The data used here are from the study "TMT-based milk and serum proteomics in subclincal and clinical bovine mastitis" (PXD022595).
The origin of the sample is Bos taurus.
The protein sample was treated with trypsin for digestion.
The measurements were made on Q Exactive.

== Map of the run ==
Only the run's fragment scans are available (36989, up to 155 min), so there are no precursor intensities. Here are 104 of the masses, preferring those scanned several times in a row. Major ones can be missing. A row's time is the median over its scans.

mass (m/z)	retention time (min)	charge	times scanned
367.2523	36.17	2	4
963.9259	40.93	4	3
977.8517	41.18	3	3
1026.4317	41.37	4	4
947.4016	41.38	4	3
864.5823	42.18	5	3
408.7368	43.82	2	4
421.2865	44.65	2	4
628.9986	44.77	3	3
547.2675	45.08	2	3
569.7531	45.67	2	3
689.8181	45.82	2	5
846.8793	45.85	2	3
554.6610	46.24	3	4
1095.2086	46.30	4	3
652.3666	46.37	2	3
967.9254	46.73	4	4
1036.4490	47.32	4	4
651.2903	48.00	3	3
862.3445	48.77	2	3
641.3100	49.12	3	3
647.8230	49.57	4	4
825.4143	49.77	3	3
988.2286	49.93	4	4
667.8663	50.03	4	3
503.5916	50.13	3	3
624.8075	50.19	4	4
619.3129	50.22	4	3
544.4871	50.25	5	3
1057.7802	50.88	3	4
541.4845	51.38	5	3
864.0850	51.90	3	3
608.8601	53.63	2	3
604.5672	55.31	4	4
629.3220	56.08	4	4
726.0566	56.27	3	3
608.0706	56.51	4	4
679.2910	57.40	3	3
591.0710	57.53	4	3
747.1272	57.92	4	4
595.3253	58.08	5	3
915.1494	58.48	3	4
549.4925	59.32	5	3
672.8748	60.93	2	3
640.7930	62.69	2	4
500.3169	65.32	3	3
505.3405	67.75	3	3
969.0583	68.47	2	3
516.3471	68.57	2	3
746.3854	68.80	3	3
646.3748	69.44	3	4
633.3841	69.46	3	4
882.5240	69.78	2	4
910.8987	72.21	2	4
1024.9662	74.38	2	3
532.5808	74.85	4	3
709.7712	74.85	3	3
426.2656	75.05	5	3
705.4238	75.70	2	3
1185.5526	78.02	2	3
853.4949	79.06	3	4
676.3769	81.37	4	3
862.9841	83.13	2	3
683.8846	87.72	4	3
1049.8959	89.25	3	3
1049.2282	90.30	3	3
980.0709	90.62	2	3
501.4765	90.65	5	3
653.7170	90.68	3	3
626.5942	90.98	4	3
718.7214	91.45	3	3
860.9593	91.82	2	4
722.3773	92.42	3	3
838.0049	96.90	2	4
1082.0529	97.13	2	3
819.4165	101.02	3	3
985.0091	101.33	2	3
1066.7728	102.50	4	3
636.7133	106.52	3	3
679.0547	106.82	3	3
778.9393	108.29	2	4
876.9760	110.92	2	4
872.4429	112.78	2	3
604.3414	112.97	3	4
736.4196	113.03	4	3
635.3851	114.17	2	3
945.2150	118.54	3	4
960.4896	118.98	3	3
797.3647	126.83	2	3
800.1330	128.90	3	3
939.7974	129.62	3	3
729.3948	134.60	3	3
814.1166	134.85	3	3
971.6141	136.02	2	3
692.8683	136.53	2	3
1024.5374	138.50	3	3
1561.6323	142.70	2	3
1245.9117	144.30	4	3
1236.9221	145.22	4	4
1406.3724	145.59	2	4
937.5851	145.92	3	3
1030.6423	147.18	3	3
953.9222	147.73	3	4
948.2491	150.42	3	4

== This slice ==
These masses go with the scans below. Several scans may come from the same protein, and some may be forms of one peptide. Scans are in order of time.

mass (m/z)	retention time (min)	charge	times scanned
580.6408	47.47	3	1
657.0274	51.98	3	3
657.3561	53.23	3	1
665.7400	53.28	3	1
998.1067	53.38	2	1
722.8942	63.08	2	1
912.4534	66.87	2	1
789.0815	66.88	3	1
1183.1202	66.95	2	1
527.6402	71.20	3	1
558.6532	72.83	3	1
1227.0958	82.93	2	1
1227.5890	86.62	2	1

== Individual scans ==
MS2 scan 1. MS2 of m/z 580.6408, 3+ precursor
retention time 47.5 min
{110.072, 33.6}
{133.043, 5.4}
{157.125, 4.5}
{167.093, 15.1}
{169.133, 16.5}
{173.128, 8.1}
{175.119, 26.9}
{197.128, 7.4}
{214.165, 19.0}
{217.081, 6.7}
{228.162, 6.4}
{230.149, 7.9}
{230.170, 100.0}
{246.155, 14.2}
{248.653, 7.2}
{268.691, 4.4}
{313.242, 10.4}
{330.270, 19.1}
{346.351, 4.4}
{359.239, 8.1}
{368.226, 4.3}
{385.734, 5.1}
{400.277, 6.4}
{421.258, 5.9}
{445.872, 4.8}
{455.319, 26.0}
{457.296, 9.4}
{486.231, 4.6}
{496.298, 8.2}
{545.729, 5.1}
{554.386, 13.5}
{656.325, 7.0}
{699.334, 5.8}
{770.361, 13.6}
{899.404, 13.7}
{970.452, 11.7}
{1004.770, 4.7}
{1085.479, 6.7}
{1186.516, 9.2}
What each peak is: 175.119 (y1); 246.155 (y2); 359.239 (y3); 496.298 (y4); 248.653 (y4 2+); 656.325 (y5); 899.404 (y7); 970.452 (y8); 1085.479 (y9); 1186.516 (y10); 455.319 (b2); 228.162 (b2 2+); 554.386 (b3); 385.734 (b5 2+); 268.691 (b3-H2O 2+); 330.270 (a1); 169.133 (int. PV-CO); 197.128 (int. PV); 217.081 (int. TD); 110.072 (imm(H)); 133.043 (imm(C(cam))); 230.170 (cleaved tag)
Peptide: K(+229.16)PVTDAENC(+57.02)HLAR (prob. 95%) or (+229.16)-KPVTDAENC(+57.02)HLAR (prob. 5%)

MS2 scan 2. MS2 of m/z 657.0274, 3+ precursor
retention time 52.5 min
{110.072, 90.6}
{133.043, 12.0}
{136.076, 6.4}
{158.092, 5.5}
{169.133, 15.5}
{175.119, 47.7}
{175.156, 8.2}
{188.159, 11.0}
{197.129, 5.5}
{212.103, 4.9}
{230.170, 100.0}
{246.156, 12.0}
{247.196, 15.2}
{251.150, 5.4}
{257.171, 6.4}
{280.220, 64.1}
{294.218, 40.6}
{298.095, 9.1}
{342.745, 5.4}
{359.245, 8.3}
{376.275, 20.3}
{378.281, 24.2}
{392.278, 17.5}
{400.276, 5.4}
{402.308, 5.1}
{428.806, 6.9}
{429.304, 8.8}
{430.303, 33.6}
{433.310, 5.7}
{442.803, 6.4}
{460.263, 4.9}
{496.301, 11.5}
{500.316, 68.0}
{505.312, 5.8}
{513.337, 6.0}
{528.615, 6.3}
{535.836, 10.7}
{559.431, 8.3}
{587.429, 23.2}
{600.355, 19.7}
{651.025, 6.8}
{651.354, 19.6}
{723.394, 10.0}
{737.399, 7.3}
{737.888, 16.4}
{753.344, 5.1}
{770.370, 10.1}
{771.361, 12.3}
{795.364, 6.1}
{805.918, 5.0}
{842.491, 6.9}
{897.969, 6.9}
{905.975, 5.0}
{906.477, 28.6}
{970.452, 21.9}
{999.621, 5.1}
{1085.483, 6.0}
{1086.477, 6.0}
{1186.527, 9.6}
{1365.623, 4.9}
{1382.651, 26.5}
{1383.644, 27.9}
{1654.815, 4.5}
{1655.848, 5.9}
Against scan 1, the neutral mass is about 229.16 Da heavier. The peaks in common include scan 1's y1, y2, y3, y4, y8, y9 and y10. Shifted by that mass, divided by the ion's charge: that scan's b2 2+ to 342.745, b5 2+ to 500.316.
What each peak is: 175.119 (y1); 246.156 (y2); 359.245 (y3); 496.301 (y4); 770.370 (y6); 970.452 (y8); 1085.483 (y9); 1186.527 (y10); 1382.651 (y12); 587.429 (b1); 294.218 (b1 2+); 342.745 (b2 2+); 392.278 (b3 2+); 442.803 (b4 2+); 999.621 (b5); 500.316 (b5 2+); 535.836 (b6 2+); 600.355 (b7 2+); 737.399 (b9 2+); 805.918 (b10 2+); 158.092 (y1-NH3); 753.344 (y6-NH3); 1365.623 (y12-NH3); 559.431 (a1); 651.025 (prec-H2O 3+); 651.354 (prec-NH3 3+); 169.133 (int. PV-CO); 197.129 (int. PV); 251.150 (int. HL); 298.095 (int. C(+57.02)H); 110.072 (imm(H)); 133.043 (imm(C(cam))); 230.170 (cleaved tag); 1383.644 (y12 isotope)
Peptide: (+229.16)-K(+229.16)PVTDAENC(+57.02)HLAR (prob. 99%)

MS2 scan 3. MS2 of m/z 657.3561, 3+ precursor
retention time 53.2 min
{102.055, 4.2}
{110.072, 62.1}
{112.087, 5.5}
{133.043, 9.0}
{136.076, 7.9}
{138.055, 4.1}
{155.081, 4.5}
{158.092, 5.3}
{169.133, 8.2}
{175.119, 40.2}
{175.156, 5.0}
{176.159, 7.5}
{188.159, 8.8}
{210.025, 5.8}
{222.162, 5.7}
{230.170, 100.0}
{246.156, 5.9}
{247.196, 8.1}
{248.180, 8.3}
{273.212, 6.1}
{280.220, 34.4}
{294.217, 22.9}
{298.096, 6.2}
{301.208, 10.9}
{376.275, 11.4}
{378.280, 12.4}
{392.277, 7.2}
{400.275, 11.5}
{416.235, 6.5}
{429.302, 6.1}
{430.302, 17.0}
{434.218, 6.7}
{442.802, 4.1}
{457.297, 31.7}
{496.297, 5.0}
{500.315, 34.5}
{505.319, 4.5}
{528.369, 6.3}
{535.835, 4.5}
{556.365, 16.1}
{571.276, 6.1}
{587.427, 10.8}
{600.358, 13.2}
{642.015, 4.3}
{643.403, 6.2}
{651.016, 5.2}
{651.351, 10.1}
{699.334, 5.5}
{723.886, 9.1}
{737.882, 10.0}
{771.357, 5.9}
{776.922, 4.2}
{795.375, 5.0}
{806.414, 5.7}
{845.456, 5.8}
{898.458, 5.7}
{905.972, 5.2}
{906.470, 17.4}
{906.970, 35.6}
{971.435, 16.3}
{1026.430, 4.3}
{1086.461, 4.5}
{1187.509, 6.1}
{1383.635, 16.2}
Against scan 2, the neutral mass is about 0.99 Da heavier. Shared peaks include scan 2's b3 2+, b4 2+, b5 2+, b6 2+, b7 2+, y1, y2 and y4. Shifted by that mass, divided by the ion's charge: scan 2's b9 2+ to 737.882, b10 2+ to 806.414, y6 to 771.357, y8 to 971.435, y9 to 1086.461.
What each peak is: 175.119 (y1); 246.156 (y2); 496.297 (y4); 771.357 (y6); 971.435 (y8); 1086.461 (y9); 1187.509 (y10); 1383.635 (y12); 587.427 (b1); 294.217 (b1 2+); 392.277 (b3 2+); 442.802 (b4 2+); 500.315 (b5 2+); 535.835 (b6 2+); 600.358 (b7 2+); 737.882 (b9 2+); 806.414 (b10 2+); 158.092 (y1-NH3); 651.351 (prec-H2O 3+); 102.055 (imm(E)); 110.072 (imm(H)); 112.087 (imm(R-NH3)); 133.043 (imm(C(cam))); 230.170 (cleaved tag)
Peptide: (+229.16)-K(+229.16)PVTDAEN(+0.98)C(+57.02)HLAR (prob. 99%)

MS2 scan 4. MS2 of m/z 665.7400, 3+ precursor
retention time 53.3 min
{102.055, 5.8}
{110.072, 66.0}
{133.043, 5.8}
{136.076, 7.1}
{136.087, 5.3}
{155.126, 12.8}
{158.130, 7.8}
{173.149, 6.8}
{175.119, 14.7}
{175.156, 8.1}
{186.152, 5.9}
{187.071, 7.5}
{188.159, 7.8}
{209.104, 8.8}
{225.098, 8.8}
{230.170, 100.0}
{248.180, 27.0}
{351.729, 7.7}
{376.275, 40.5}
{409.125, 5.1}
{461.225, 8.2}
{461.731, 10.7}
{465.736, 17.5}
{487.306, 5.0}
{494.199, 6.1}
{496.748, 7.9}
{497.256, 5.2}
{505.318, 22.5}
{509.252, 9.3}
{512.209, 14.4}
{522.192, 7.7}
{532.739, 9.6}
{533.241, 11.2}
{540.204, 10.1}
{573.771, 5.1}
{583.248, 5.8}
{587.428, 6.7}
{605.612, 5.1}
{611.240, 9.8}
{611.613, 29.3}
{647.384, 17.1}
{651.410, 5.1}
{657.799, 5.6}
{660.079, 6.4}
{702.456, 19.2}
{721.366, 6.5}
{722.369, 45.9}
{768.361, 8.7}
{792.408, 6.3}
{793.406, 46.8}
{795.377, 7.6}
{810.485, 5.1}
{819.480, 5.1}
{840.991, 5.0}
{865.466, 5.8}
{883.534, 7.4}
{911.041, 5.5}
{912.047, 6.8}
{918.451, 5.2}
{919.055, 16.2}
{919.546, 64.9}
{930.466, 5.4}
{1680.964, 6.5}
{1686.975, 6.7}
What each peak is: 376.275 (y1); 505.318 (y2); 865.466 (y5); 647.384 (y7 2+); 587.428 (b1); 702.456 (b2); 351.729 (b2 2+); 487.306 (y2-H2O); 102.055 (imm(E)); 133.043 (imm(C(cam))); 230.170 (cleaved tag)
Peptide: (+229.16)-K(+229.16)DK(+229.16)ATC(+57.02)VEK(+229.16) (prob. 90%)

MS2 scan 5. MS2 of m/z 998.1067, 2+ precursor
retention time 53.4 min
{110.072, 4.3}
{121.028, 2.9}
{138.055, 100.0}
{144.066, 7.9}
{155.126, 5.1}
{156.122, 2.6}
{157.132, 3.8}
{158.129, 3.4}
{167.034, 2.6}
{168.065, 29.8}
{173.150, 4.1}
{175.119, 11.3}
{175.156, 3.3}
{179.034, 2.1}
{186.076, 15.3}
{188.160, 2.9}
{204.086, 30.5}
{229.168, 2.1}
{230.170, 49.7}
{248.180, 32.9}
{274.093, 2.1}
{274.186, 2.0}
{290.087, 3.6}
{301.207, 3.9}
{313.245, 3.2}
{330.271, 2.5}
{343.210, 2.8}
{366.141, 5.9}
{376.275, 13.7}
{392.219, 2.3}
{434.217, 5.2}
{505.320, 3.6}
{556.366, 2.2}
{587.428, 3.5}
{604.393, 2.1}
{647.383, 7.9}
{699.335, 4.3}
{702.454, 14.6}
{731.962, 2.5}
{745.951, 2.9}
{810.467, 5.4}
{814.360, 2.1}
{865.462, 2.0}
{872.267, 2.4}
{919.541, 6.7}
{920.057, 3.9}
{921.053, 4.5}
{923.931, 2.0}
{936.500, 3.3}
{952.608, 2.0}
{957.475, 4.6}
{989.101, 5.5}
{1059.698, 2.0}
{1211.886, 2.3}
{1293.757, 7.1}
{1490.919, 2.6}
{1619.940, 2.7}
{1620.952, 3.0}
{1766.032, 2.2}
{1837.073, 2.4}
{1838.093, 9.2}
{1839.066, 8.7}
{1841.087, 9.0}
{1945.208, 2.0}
The same neutral mass as scan 4, at another charge and at about the same time. Shared peaks include that scan's b1, b2, y1, y2, y5 and y7 2+.
What each peak is: 376.275 (y1); 505.320 (y2); 604.393 (y3); 865.462 (y5); 936.500 (y6); 1293.757 (y7); 647.383 (y7 2+); 587.428 (b1); 702.454 (b2); 745.951 (b7 2+); 1619.940 (b8); 810.467 (b8 2+); 989.101 (prec-H2O 2+); 230.170 (cleaved tag); 1620.952 (b8 isotope)
Peptide: (+229.16)-K(+229.16)DK(+229.16)ATC(+57.02)VEK(+229.16) (prob. 99%)

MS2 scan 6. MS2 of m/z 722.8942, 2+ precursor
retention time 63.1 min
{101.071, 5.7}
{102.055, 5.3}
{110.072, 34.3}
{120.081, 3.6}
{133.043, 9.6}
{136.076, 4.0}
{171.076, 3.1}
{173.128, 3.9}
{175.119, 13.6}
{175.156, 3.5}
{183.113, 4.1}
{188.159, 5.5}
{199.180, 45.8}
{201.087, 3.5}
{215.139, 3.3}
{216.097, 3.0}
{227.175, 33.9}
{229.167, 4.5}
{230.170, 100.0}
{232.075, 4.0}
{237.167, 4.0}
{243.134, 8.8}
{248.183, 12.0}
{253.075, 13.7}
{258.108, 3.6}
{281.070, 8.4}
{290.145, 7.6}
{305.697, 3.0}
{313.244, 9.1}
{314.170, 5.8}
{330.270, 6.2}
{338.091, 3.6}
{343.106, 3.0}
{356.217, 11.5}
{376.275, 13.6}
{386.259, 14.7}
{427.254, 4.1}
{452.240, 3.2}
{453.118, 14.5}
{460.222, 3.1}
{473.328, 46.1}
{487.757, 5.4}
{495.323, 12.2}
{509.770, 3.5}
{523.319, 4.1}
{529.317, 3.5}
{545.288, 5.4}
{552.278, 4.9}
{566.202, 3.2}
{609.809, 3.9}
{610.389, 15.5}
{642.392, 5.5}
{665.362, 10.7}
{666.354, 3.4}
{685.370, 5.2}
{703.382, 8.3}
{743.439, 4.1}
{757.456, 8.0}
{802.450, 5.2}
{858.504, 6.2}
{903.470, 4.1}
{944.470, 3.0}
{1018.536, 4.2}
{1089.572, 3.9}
What each peak is: 473.328 (y2); 610.389 (y3); 757.456 (y4); 858.504 (y5); 1018.536 (y6); 509.770 (y6 2+); 1089.572 (y7); 545.288 (y7 2+); 609.809 (y8 2+); 666.354 (y9 2+); 227.175 (b2); 356.217 (b3); 427.254 (b4); 665.362 (b9 2+); 199.180 (a2); 314.170 (int. LEA); 642.392 (int. FHK(+229.16)); 743.439 (int. TFHK(+229.16)); 102.055 (imm(E)); 110.072 (imm(H)); 120.081 (imm(F)); 133.043 (imm(C(cam))); 230.170 (cleaved tag)
Peptide: LLEAC(+57.02)TFHK(+229.16)P (prob. 99%)

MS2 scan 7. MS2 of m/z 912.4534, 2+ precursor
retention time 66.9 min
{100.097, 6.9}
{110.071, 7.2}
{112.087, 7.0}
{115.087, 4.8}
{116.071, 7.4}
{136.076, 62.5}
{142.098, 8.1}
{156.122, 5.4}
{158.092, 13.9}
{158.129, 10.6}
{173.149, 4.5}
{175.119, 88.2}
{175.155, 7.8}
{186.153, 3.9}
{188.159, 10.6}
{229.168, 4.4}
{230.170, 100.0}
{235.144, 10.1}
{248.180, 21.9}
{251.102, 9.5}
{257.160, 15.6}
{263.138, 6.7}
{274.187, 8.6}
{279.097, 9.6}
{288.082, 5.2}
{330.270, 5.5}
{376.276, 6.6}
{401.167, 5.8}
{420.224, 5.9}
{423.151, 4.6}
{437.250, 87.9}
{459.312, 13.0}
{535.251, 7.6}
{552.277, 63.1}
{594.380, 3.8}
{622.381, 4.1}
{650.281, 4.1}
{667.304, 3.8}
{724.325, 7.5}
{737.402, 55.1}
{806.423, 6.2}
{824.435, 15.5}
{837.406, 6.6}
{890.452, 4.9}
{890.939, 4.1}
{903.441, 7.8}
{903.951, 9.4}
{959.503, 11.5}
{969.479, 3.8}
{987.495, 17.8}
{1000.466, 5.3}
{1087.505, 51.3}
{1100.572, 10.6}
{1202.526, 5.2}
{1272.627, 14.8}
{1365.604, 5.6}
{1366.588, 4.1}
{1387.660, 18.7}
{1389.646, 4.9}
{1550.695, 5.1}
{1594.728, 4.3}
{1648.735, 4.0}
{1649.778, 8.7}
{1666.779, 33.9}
What each peak is: 175.119 (y1); 274.187 (y2); 437.250 (y3); 552.277 (y4); 667.304 (y5); 724.325 (y6); 837.406 (y7); 1000.466 (y8); 1087.505 (y9); 1202.526 (y10); 1365.604 (y11); 459.312 (b2); 622.381 (b3); 737.402 (b4); 824.435 (b5); 987.495 (b6); 1100.572 (b7); 1272.627 (b9); 1387.660 (b10); 1649.778 (b12); 158.092 (y1-NH3); 257.160 (y2-NH3); 420.224 (y3-NH3); 535.251 (y4-NH3); 650.281 (y5-NH3); 806.423 (b5-H2O); 969.479 (b6-H2O); 330.270 (a1); 594.380 (a3); 959.503 (a6); 903.441 (prec-H2O 2+); 903.951 (prec-NH3 2+); 235.144 (int. YV-CO); 251.102 (int. SY); 263.138 (int. YV); 279.097 (int. YD); 288.082 (int. GDD); 401.167 (int. LGDD); 112.087 (imm(R-NH3)); 136.076 (imm(Y)); 230.170 (cleaved tag)
Peptide: (+229.16)-KTYDSYLGDDYVR (prob. 60%) or K(+229.16)TYDSYLGDDYVR (prob. 35%)

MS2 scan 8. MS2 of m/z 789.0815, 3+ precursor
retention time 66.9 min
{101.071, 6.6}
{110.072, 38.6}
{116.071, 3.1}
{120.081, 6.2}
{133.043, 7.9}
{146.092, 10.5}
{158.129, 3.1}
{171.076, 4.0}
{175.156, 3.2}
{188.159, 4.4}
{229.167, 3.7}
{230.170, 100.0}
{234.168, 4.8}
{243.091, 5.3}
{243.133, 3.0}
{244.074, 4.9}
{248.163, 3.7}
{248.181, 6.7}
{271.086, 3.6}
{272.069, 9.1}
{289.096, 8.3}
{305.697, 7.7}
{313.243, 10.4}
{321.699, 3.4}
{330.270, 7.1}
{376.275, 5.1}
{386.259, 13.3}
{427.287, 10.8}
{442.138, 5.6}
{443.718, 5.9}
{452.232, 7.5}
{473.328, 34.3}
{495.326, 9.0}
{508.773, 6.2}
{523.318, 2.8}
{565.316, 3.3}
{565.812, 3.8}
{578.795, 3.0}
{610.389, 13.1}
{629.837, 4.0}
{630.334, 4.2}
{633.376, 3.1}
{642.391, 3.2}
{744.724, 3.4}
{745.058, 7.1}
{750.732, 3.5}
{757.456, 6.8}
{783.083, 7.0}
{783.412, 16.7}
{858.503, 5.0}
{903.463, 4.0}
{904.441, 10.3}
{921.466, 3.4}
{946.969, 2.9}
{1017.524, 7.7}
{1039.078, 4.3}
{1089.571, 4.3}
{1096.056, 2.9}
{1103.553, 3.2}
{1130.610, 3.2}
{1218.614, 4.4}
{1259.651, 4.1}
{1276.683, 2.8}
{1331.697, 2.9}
Against scan 6, the neutral mass is about 920.45 Da heavier. Recurring here: that scan's y2, y3, y4, y5 and y7. Moved by the same mass: that scan's b3 to 1276.683 (b9 here).
What each peak is: 116.071 (y1); 473.328 (y2); 610.389 (y3); 305.697 (y3 2+); 757.456 (y4); 858.503 (y5); 1089.571 (y7); 1218.614 (y8); 1331.697 (y9); 1039.078 (y14 2+); 289.096 (b2); 921.466 (b6); 1276.683 (b9); 946.969 (b14 2+); 271.086 (b2-H2O); 272.069 (b2-NH3); 903.463 (b6-H2O); 904.441 (b6-NH3); 452.232 (b6-H2O 2+); 1017.524 (b7-NH3); 508.773 (b7-H2O 2+); 1130.610 (b8-NH3); 565.316 (b8-H2O 2+); 565.812 (b8-NH3 2+); 1259.651 (b9-NH3); 629.837 (b9-H2O 2+); 630.334 (b9-NH3 2+); 101.071 (a1); 783.083 (prec-H2O 3+); 783.412 (prec-NH3 3+); 243.133 (int. LE); 495.326 (int. HK(+229.16)); 633.376 (int. STSK(+229.16)); 642.391 (int. FHK(+229.16)); 110.072 (imm(H)); 120.081 (imm(F)); 133.043 (imm(C(cam))); 230.170 (cleaved tag)
Peptide: QC(+57.02)STSK(+229.16)LLEAC(+57.02)TFHK(+229.16)P (prob. 99%)

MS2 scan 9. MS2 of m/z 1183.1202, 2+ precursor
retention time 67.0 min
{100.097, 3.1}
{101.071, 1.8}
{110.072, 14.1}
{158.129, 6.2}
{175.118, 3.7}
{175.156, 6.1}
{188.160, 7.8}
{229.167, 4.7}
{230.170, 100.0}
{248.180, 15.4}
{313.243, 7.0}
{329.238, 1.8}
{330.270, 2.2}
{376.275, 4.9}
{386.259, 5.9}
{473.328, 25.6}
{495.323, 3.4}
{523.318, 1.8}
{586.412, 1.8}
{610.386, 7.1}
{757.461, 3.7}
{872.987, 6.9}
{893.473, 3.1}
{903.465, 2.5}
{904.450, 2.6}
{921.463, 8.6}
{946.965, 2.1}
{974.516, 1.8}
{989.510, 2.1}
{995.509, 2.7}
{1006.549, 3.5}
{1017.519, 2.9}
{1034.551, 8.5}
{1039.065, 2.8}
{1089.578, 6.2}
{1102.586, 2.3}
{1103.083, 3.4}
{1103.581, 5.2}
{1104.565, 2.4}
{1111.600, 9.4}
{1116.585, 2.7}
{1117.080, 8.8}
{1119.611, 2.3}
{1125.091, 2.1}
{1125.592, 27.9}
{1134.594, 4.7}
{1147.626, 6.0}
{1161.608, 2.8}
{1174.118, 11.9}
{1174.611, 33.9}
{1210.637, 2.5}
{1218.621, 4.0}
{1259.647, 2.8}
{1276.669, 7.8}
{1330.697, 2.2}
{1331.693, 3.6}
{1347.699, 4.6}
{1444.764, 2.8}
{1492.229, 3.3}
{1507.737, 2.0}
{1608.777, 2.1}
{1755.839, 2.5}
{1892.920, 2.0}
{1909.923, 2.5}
Same neutral mass as scan 8, in a different charge state and at about the same time. The peaks in common include that scan's b14 2+, y2, y3, y4, y7, y8, y9 and y14 2+.
What each peak is: 473.328 (y2); 610.386 (y3); 757.461 (y4); 1089.578 (y7); 1218.621 (y8); 1331.693 (y9); 1444.764 (y10); 1039.065 (y14 2+); 921.463 (b6); 1034.551 (b7); 1147.626 (b8); 1276.669 (b9); 1347.699 (b10); 1507.737 (b11); 1608.777 (b12); 1755.839 (b13); 1892.920 (b14); 946.965 (b14 2+); 1125.592 (b15 2+); 903.465 (b6-H2O); 904.450 (b6-NH3); 1017.519 (b7-NH3); 1259.647 (b9-NH3); 1330.697 (b10-NH3); 1116.585 (b15-H2O 2+); 1117.080 (b15-NH3 2+); 101.071 (a1); 893.473 (a6); 1006.549 (a7); 1174.118 (prec-H2O 2+); 1174.611 (prec-NH3 2+); 495.323 (int. HK(+229.16)); 110.072 (imm(H)); 230.170 (cleaved tag)
Peptide: QC(+57.02)STSK(+229.16)LLEAC(+57.02)TFHK(+229.16)P (prob. 99%)

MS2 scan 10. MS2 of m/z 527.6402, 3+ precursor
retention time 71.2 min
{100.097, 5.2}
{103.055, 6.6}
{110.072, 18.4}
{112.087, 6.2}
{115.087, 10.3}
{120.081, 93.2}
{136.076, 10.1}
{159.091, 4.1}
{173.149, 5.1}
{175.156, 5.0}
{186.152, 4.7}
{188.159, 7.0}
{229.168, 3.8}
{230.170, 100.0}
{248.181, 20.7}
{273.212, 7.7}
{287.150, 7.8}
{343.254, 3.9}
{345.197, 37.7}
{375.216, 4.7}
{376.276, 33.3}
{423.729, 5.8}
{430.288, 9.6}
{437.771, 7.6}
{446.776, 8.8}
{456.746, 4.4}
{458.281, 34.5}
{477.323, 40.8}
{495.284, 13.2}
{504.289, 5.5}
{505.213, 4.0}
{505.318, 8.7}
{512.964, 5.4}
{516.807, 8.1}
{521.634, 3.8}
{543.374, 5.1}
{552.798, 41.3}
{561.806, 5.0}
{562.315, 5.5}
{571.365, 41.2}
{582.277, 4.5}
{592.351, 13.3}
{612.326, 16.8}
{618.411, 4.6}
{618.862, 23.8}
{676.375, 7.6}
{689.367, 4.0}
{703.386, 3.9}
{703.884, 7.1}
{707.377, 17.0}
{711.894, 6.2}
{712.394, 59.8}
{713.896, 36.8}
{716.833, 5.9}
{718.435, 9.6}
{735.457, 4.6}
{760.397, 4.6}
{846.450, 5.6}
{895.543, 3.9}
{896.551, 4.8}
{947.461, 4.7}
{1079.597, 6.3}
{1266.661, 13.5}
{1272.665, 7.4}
What each peak is: 376.276 (y1); 477.323 (y2); 592.351 (y3); 707.377 (y4); 562.315 (y7 2+); 375.216 (y7 3+); 618.862 (y8 2+); 345.197 (b1); 458.281 (b2); 571.365 (b3); 718.435 (b4); 437.771 (b5 2+); 495.284 (b6 2+); 552.798 (b7 2+); 689.367 (y4-H2O); 846.450 (y5-NH3); 423.729 (y5-NH3 2+); 430.288 (a2); 543.374 (a3); 521.634 (prec-H2O 3+); 112.087 (imm(R-NH3)); 120.081 (imm(F)); 230.170 (cleaved tag)
Peptide: (+229.16)-DLLFRDDTK(+229.16) (prob. 99%)

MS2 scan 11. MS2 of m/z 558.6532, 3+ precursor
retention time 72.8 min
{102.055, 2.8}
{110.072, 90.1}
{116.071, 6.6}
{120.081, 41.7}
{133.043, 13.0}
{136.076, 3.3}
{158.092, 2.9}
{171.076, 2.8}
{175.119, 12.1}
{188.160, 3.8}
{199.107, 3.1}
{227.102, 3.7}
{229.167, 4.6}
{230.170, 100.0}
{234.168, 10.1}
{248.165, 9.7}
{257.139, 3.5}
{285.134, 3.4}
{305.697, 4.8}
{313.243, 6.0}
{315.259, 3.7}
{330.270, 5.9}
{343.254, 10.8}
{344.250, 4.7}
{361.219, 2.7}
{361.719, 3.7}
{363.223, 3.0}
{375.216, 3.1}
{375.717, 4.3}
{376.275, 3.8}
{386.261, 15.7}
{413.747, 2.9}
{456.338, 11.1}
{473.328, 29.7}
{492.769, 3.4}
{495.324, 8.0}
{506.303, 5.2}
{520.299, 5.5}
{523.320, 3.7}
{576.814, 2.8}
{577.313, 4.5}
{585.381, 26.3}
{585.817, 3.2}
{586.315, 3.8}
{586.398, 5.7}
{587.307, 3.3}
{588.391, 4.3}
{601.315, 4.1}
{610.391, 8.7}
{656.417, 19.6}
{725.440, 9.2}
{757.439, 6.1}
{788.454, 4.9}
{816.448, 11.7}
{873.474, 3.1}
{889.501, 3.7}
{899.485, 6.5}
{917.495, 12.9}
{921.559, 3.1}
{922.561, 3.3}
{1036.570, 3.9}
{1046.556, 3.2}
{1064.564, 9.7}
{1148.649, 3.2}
Relative to scan 6, the neutral mass is about 229.16 Da heavier. Recurring here: that scan's y2 and y3. Moved by the same mass: that scan's b2 to 456.338, b3 to 585.381, b4 to 656.417.
What each peak is: 116.071 (y1); 473.328 (y2); 610.391 (y3); 305.697 (y3 2+); 343.254 (b1); 456.338 (b2); 585.381 (b3); 656.417 (b4); 816.448 (b5); 917.495 (b6); 1064.564 (b7); 601.315 (b8 2+); 899.485 (b6-H2O); 1046.556 (b7-H2O); 315.259 (a1); 788.454 (a5); 889.501 (a6); 1036.570 (a7); 257.139 (int. FH-CO); 285.134 (int. FH); 495.324 (int. HK(+229.16)); 102.055 (imm(E)); 110.072 (imm(H)); 120.081 (imm(F)); 133.043 (imm(C(cam))); 230.170 (cleaved tag)
Peptide: (+229.16)-LLEAC(+57.02)TFHK(+229.16)P (prob. 99%)

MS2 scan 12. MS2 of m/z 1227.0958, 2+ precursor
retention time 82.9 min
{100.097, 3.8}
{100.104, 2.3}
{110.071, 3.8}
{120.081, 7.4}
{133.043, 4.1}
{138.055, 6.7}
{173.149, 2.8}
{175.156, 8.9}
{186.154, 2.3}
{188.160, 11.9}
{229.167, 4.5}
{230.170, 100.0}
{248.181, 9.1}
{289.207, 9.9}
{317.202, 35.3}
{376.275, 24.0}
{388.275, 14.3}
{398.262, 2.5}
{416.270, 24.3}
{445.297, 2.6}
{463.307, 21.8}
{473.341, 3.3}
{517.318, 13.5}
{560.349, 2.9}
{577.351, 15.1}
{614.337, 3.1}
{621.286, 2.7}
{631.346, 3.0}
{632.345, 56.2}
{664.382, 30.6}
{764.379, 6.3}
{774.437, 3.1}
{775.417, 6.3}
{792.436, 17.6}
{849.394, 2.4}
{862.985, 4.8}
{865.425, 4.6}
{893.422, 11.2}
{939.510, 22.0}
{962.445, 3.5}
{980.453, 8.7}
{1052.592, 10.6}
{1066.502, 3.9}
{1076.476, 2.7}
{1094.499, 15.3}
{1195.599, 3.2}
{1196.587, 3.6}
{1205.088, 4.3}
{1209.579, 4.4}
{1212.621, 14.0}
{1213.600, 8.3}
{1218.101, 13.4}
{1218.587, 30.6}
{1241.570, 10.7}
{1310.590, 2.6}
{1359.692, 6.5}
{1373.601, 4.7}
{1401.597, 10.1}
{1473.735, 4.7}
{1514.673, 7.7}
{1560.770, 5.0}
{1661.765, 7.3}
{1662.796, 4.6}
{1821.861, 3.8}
What each peak is: 376.275 (y1); 463.307 (y2); 577.351 (y3); 664.382 (y4); 792.436 (y5); 939.510 (y6); 1052.592 (y7); 1212.621 (y8); 1359.692 (y9); 1473.735 (y10); 1560.770 (y11); 1821.861 (y13); 317.202 (b1); 416.270 (b2); 517.318 (b3); 632.345 (b4); 893.422 (b6); 980.453 (b7); 1094.499 (b8); 1241.570 (b9); 1401.597 (b10); 1514.673 (b11); 445.297 (y2-H2O); 774.437 (y5-H2O); 775.417 (y5-NH3); 1195.599 (y8-NH3); 398.262 (b2-H2O); 614.337 (b4-H2O); 962.445 (b7-H2O); 289.207 (a1); 388.275 (a2); 865.425 (a6); 1066.502 (a8); 1373.601 (a10); 1218.101 (prec-H2O 2+); 1218.587 (prec-NH3 2+); 120.081 (imm(F)); 133.043 (imm(C(cam))); 230.170 (cleaved tag)
Peptide: (+229.16)-SVTDC(+57.02)TSNFC(+57.02)LFQSNSK(+229.16) (prob. 99%)

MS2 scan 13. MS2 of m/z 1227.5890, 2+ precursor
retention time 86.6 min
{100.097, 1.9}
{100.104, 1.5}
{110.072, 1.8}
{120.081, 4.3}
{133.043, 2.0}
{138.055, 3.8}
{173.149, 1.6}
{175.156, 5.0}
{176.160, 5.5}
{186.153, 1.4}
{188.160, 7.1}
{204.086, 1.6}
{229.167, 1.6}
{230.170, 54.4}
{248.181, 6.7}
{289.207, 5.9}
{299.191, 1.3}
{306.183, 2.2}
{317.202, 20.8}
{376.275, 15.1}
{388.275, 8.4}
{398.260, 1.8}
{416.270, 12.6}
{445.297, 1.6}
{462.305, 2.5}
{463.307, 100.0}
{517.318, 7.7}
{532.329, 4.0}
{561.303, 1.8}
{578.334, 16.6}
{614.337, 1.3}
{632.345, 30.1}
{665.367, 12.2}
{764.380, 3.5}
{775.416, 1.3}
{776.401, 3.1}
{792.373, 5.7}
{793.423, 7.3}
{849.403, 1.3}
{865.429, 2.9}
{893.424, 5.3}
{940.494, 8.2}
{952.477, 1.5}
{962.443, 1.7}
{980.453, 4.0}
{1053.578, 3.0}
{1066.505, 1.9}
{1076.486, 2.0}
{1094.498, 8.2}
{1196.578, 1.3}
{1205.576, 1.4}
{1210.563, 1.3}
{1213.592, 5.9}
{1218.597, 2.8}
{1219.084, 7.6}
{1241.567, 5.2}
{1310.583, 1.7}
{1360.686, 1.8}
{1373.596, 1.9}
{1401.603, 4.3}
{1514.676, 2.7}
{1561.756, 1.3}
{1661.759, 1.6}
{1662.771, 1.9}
Against scan 12, the neutral mass is about 0.99 Da heavier. Shared peaks include scan 12's b6, b7, b8, b9, b10, b11, y1 and y2. Shifted by that mass: that scan's y3 to 578.334, y4 to 665.367, y5 to 793.423, y6 to 940.494, y7 to 1053.578.
What each peak is: 376.275 (y1); 463.307 (y2); 578.334 (y3); 665.367 (y4); 793.423 (y5); 940.494 (y6); 1053.578 (y7); 1360.686 (y9); 1561.756 (y11); 317.202 (b1); 416.270 (b2); 517.318 (b3); 632.345 (b4); 792.373 (b5); 893.424 (b6); 980.453 (b7); 1094.498 (b8); 1241.567 (b9); 1401.603 (b10); 1514.676 (b11); 1661.759 (b12); 445.297 (y2-H2O); 561.303 (y3-NH3); 775.416 (y5-H2O); 776.401 (y5-NH3); 1196.578 (y8-NH3); 398.260 (b2-H2O); 614.337 (b4-H2O); 962.443 (b7-H2O); 1076.486 (b8-H2O); 289.207 (a1); 388.275 (a2); 764.380 (a5); 865.429 (a6); 1066.505 (a8); 1373.596 (a10); 1219.084 (prec-NH3 2+); 120.081 (imm(F)); 133.043 (imm(C(cam))); 230.170 (cleaved tag); 1662.771 (b12 isotope)
Peptide: (+229.16)-SVTDC(+57.02)TSNFC(+57.02)LFQSN(+0.98)SK(+229.16) (prob. 99%)

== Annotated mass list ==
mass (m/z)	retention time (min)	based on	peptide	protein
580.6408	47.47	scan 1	K(+229.16)PVTDAENC(+57.02)HLAR (site uncertain)	TF
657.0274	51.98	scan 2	(+229.16)-K(+229.16)PVTDAENC(+57.02)HLAR	TF
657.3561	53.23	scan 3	(+229.16)-K(+229.16)PVTDAEN(+0.98)C(+57.02)HLAR	TF
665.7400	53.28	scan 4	(+229.16)-K(+229.16)DK(+229.16)ATC(+57.02)VEK(+229.16)	TF
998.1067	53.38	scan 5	(+229.16)-K(+229.16)DK(+229.16)ATC(+57.02)VEK(+229.16)	TF
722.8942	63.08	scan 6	LLEAC(+57.02)TFHK(+229.16)P	TF
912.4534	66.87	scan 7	(+229.16)-KTYDSYLGDDYVR (site uncertain)	TF
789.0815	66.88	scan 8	QC(+57.02)STSK(+229.16)LLEAC(+57.02)TFHK(+229.16)P	TF
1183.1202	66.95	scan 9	QC(+57.02)STSK(+229.16)LLEAC(+57.02)TFHK(+229.16)P	TF
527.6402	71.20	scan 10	(+229.16)-DLLFRDDTK(+229.16)	TF
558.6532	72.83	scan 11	(+229.16)-LLEAC(+57.02)TFHK(+229.16)P	TF
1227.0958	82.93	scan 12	(+229.16)-SVTDC(+57.02)TSNFC(+57.02)LFQSNSK(+229.16)	TF
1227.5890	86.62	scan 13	(+229.16)-SVTDC(+57.02)TSNFC(+57.02)LFQSN(+0.98)SK(+229.16)	TF

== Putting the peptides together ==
- Scans 1, 2, 3, 4, 5, 6, 7, 8, 9, 10, 11, 12 and 13: 7 peptides of Serotransferrin (TF, Q29443). These scans cover residues 595-607, 617-625, 637-662, 670-682 and 689-704 of its 704 residues.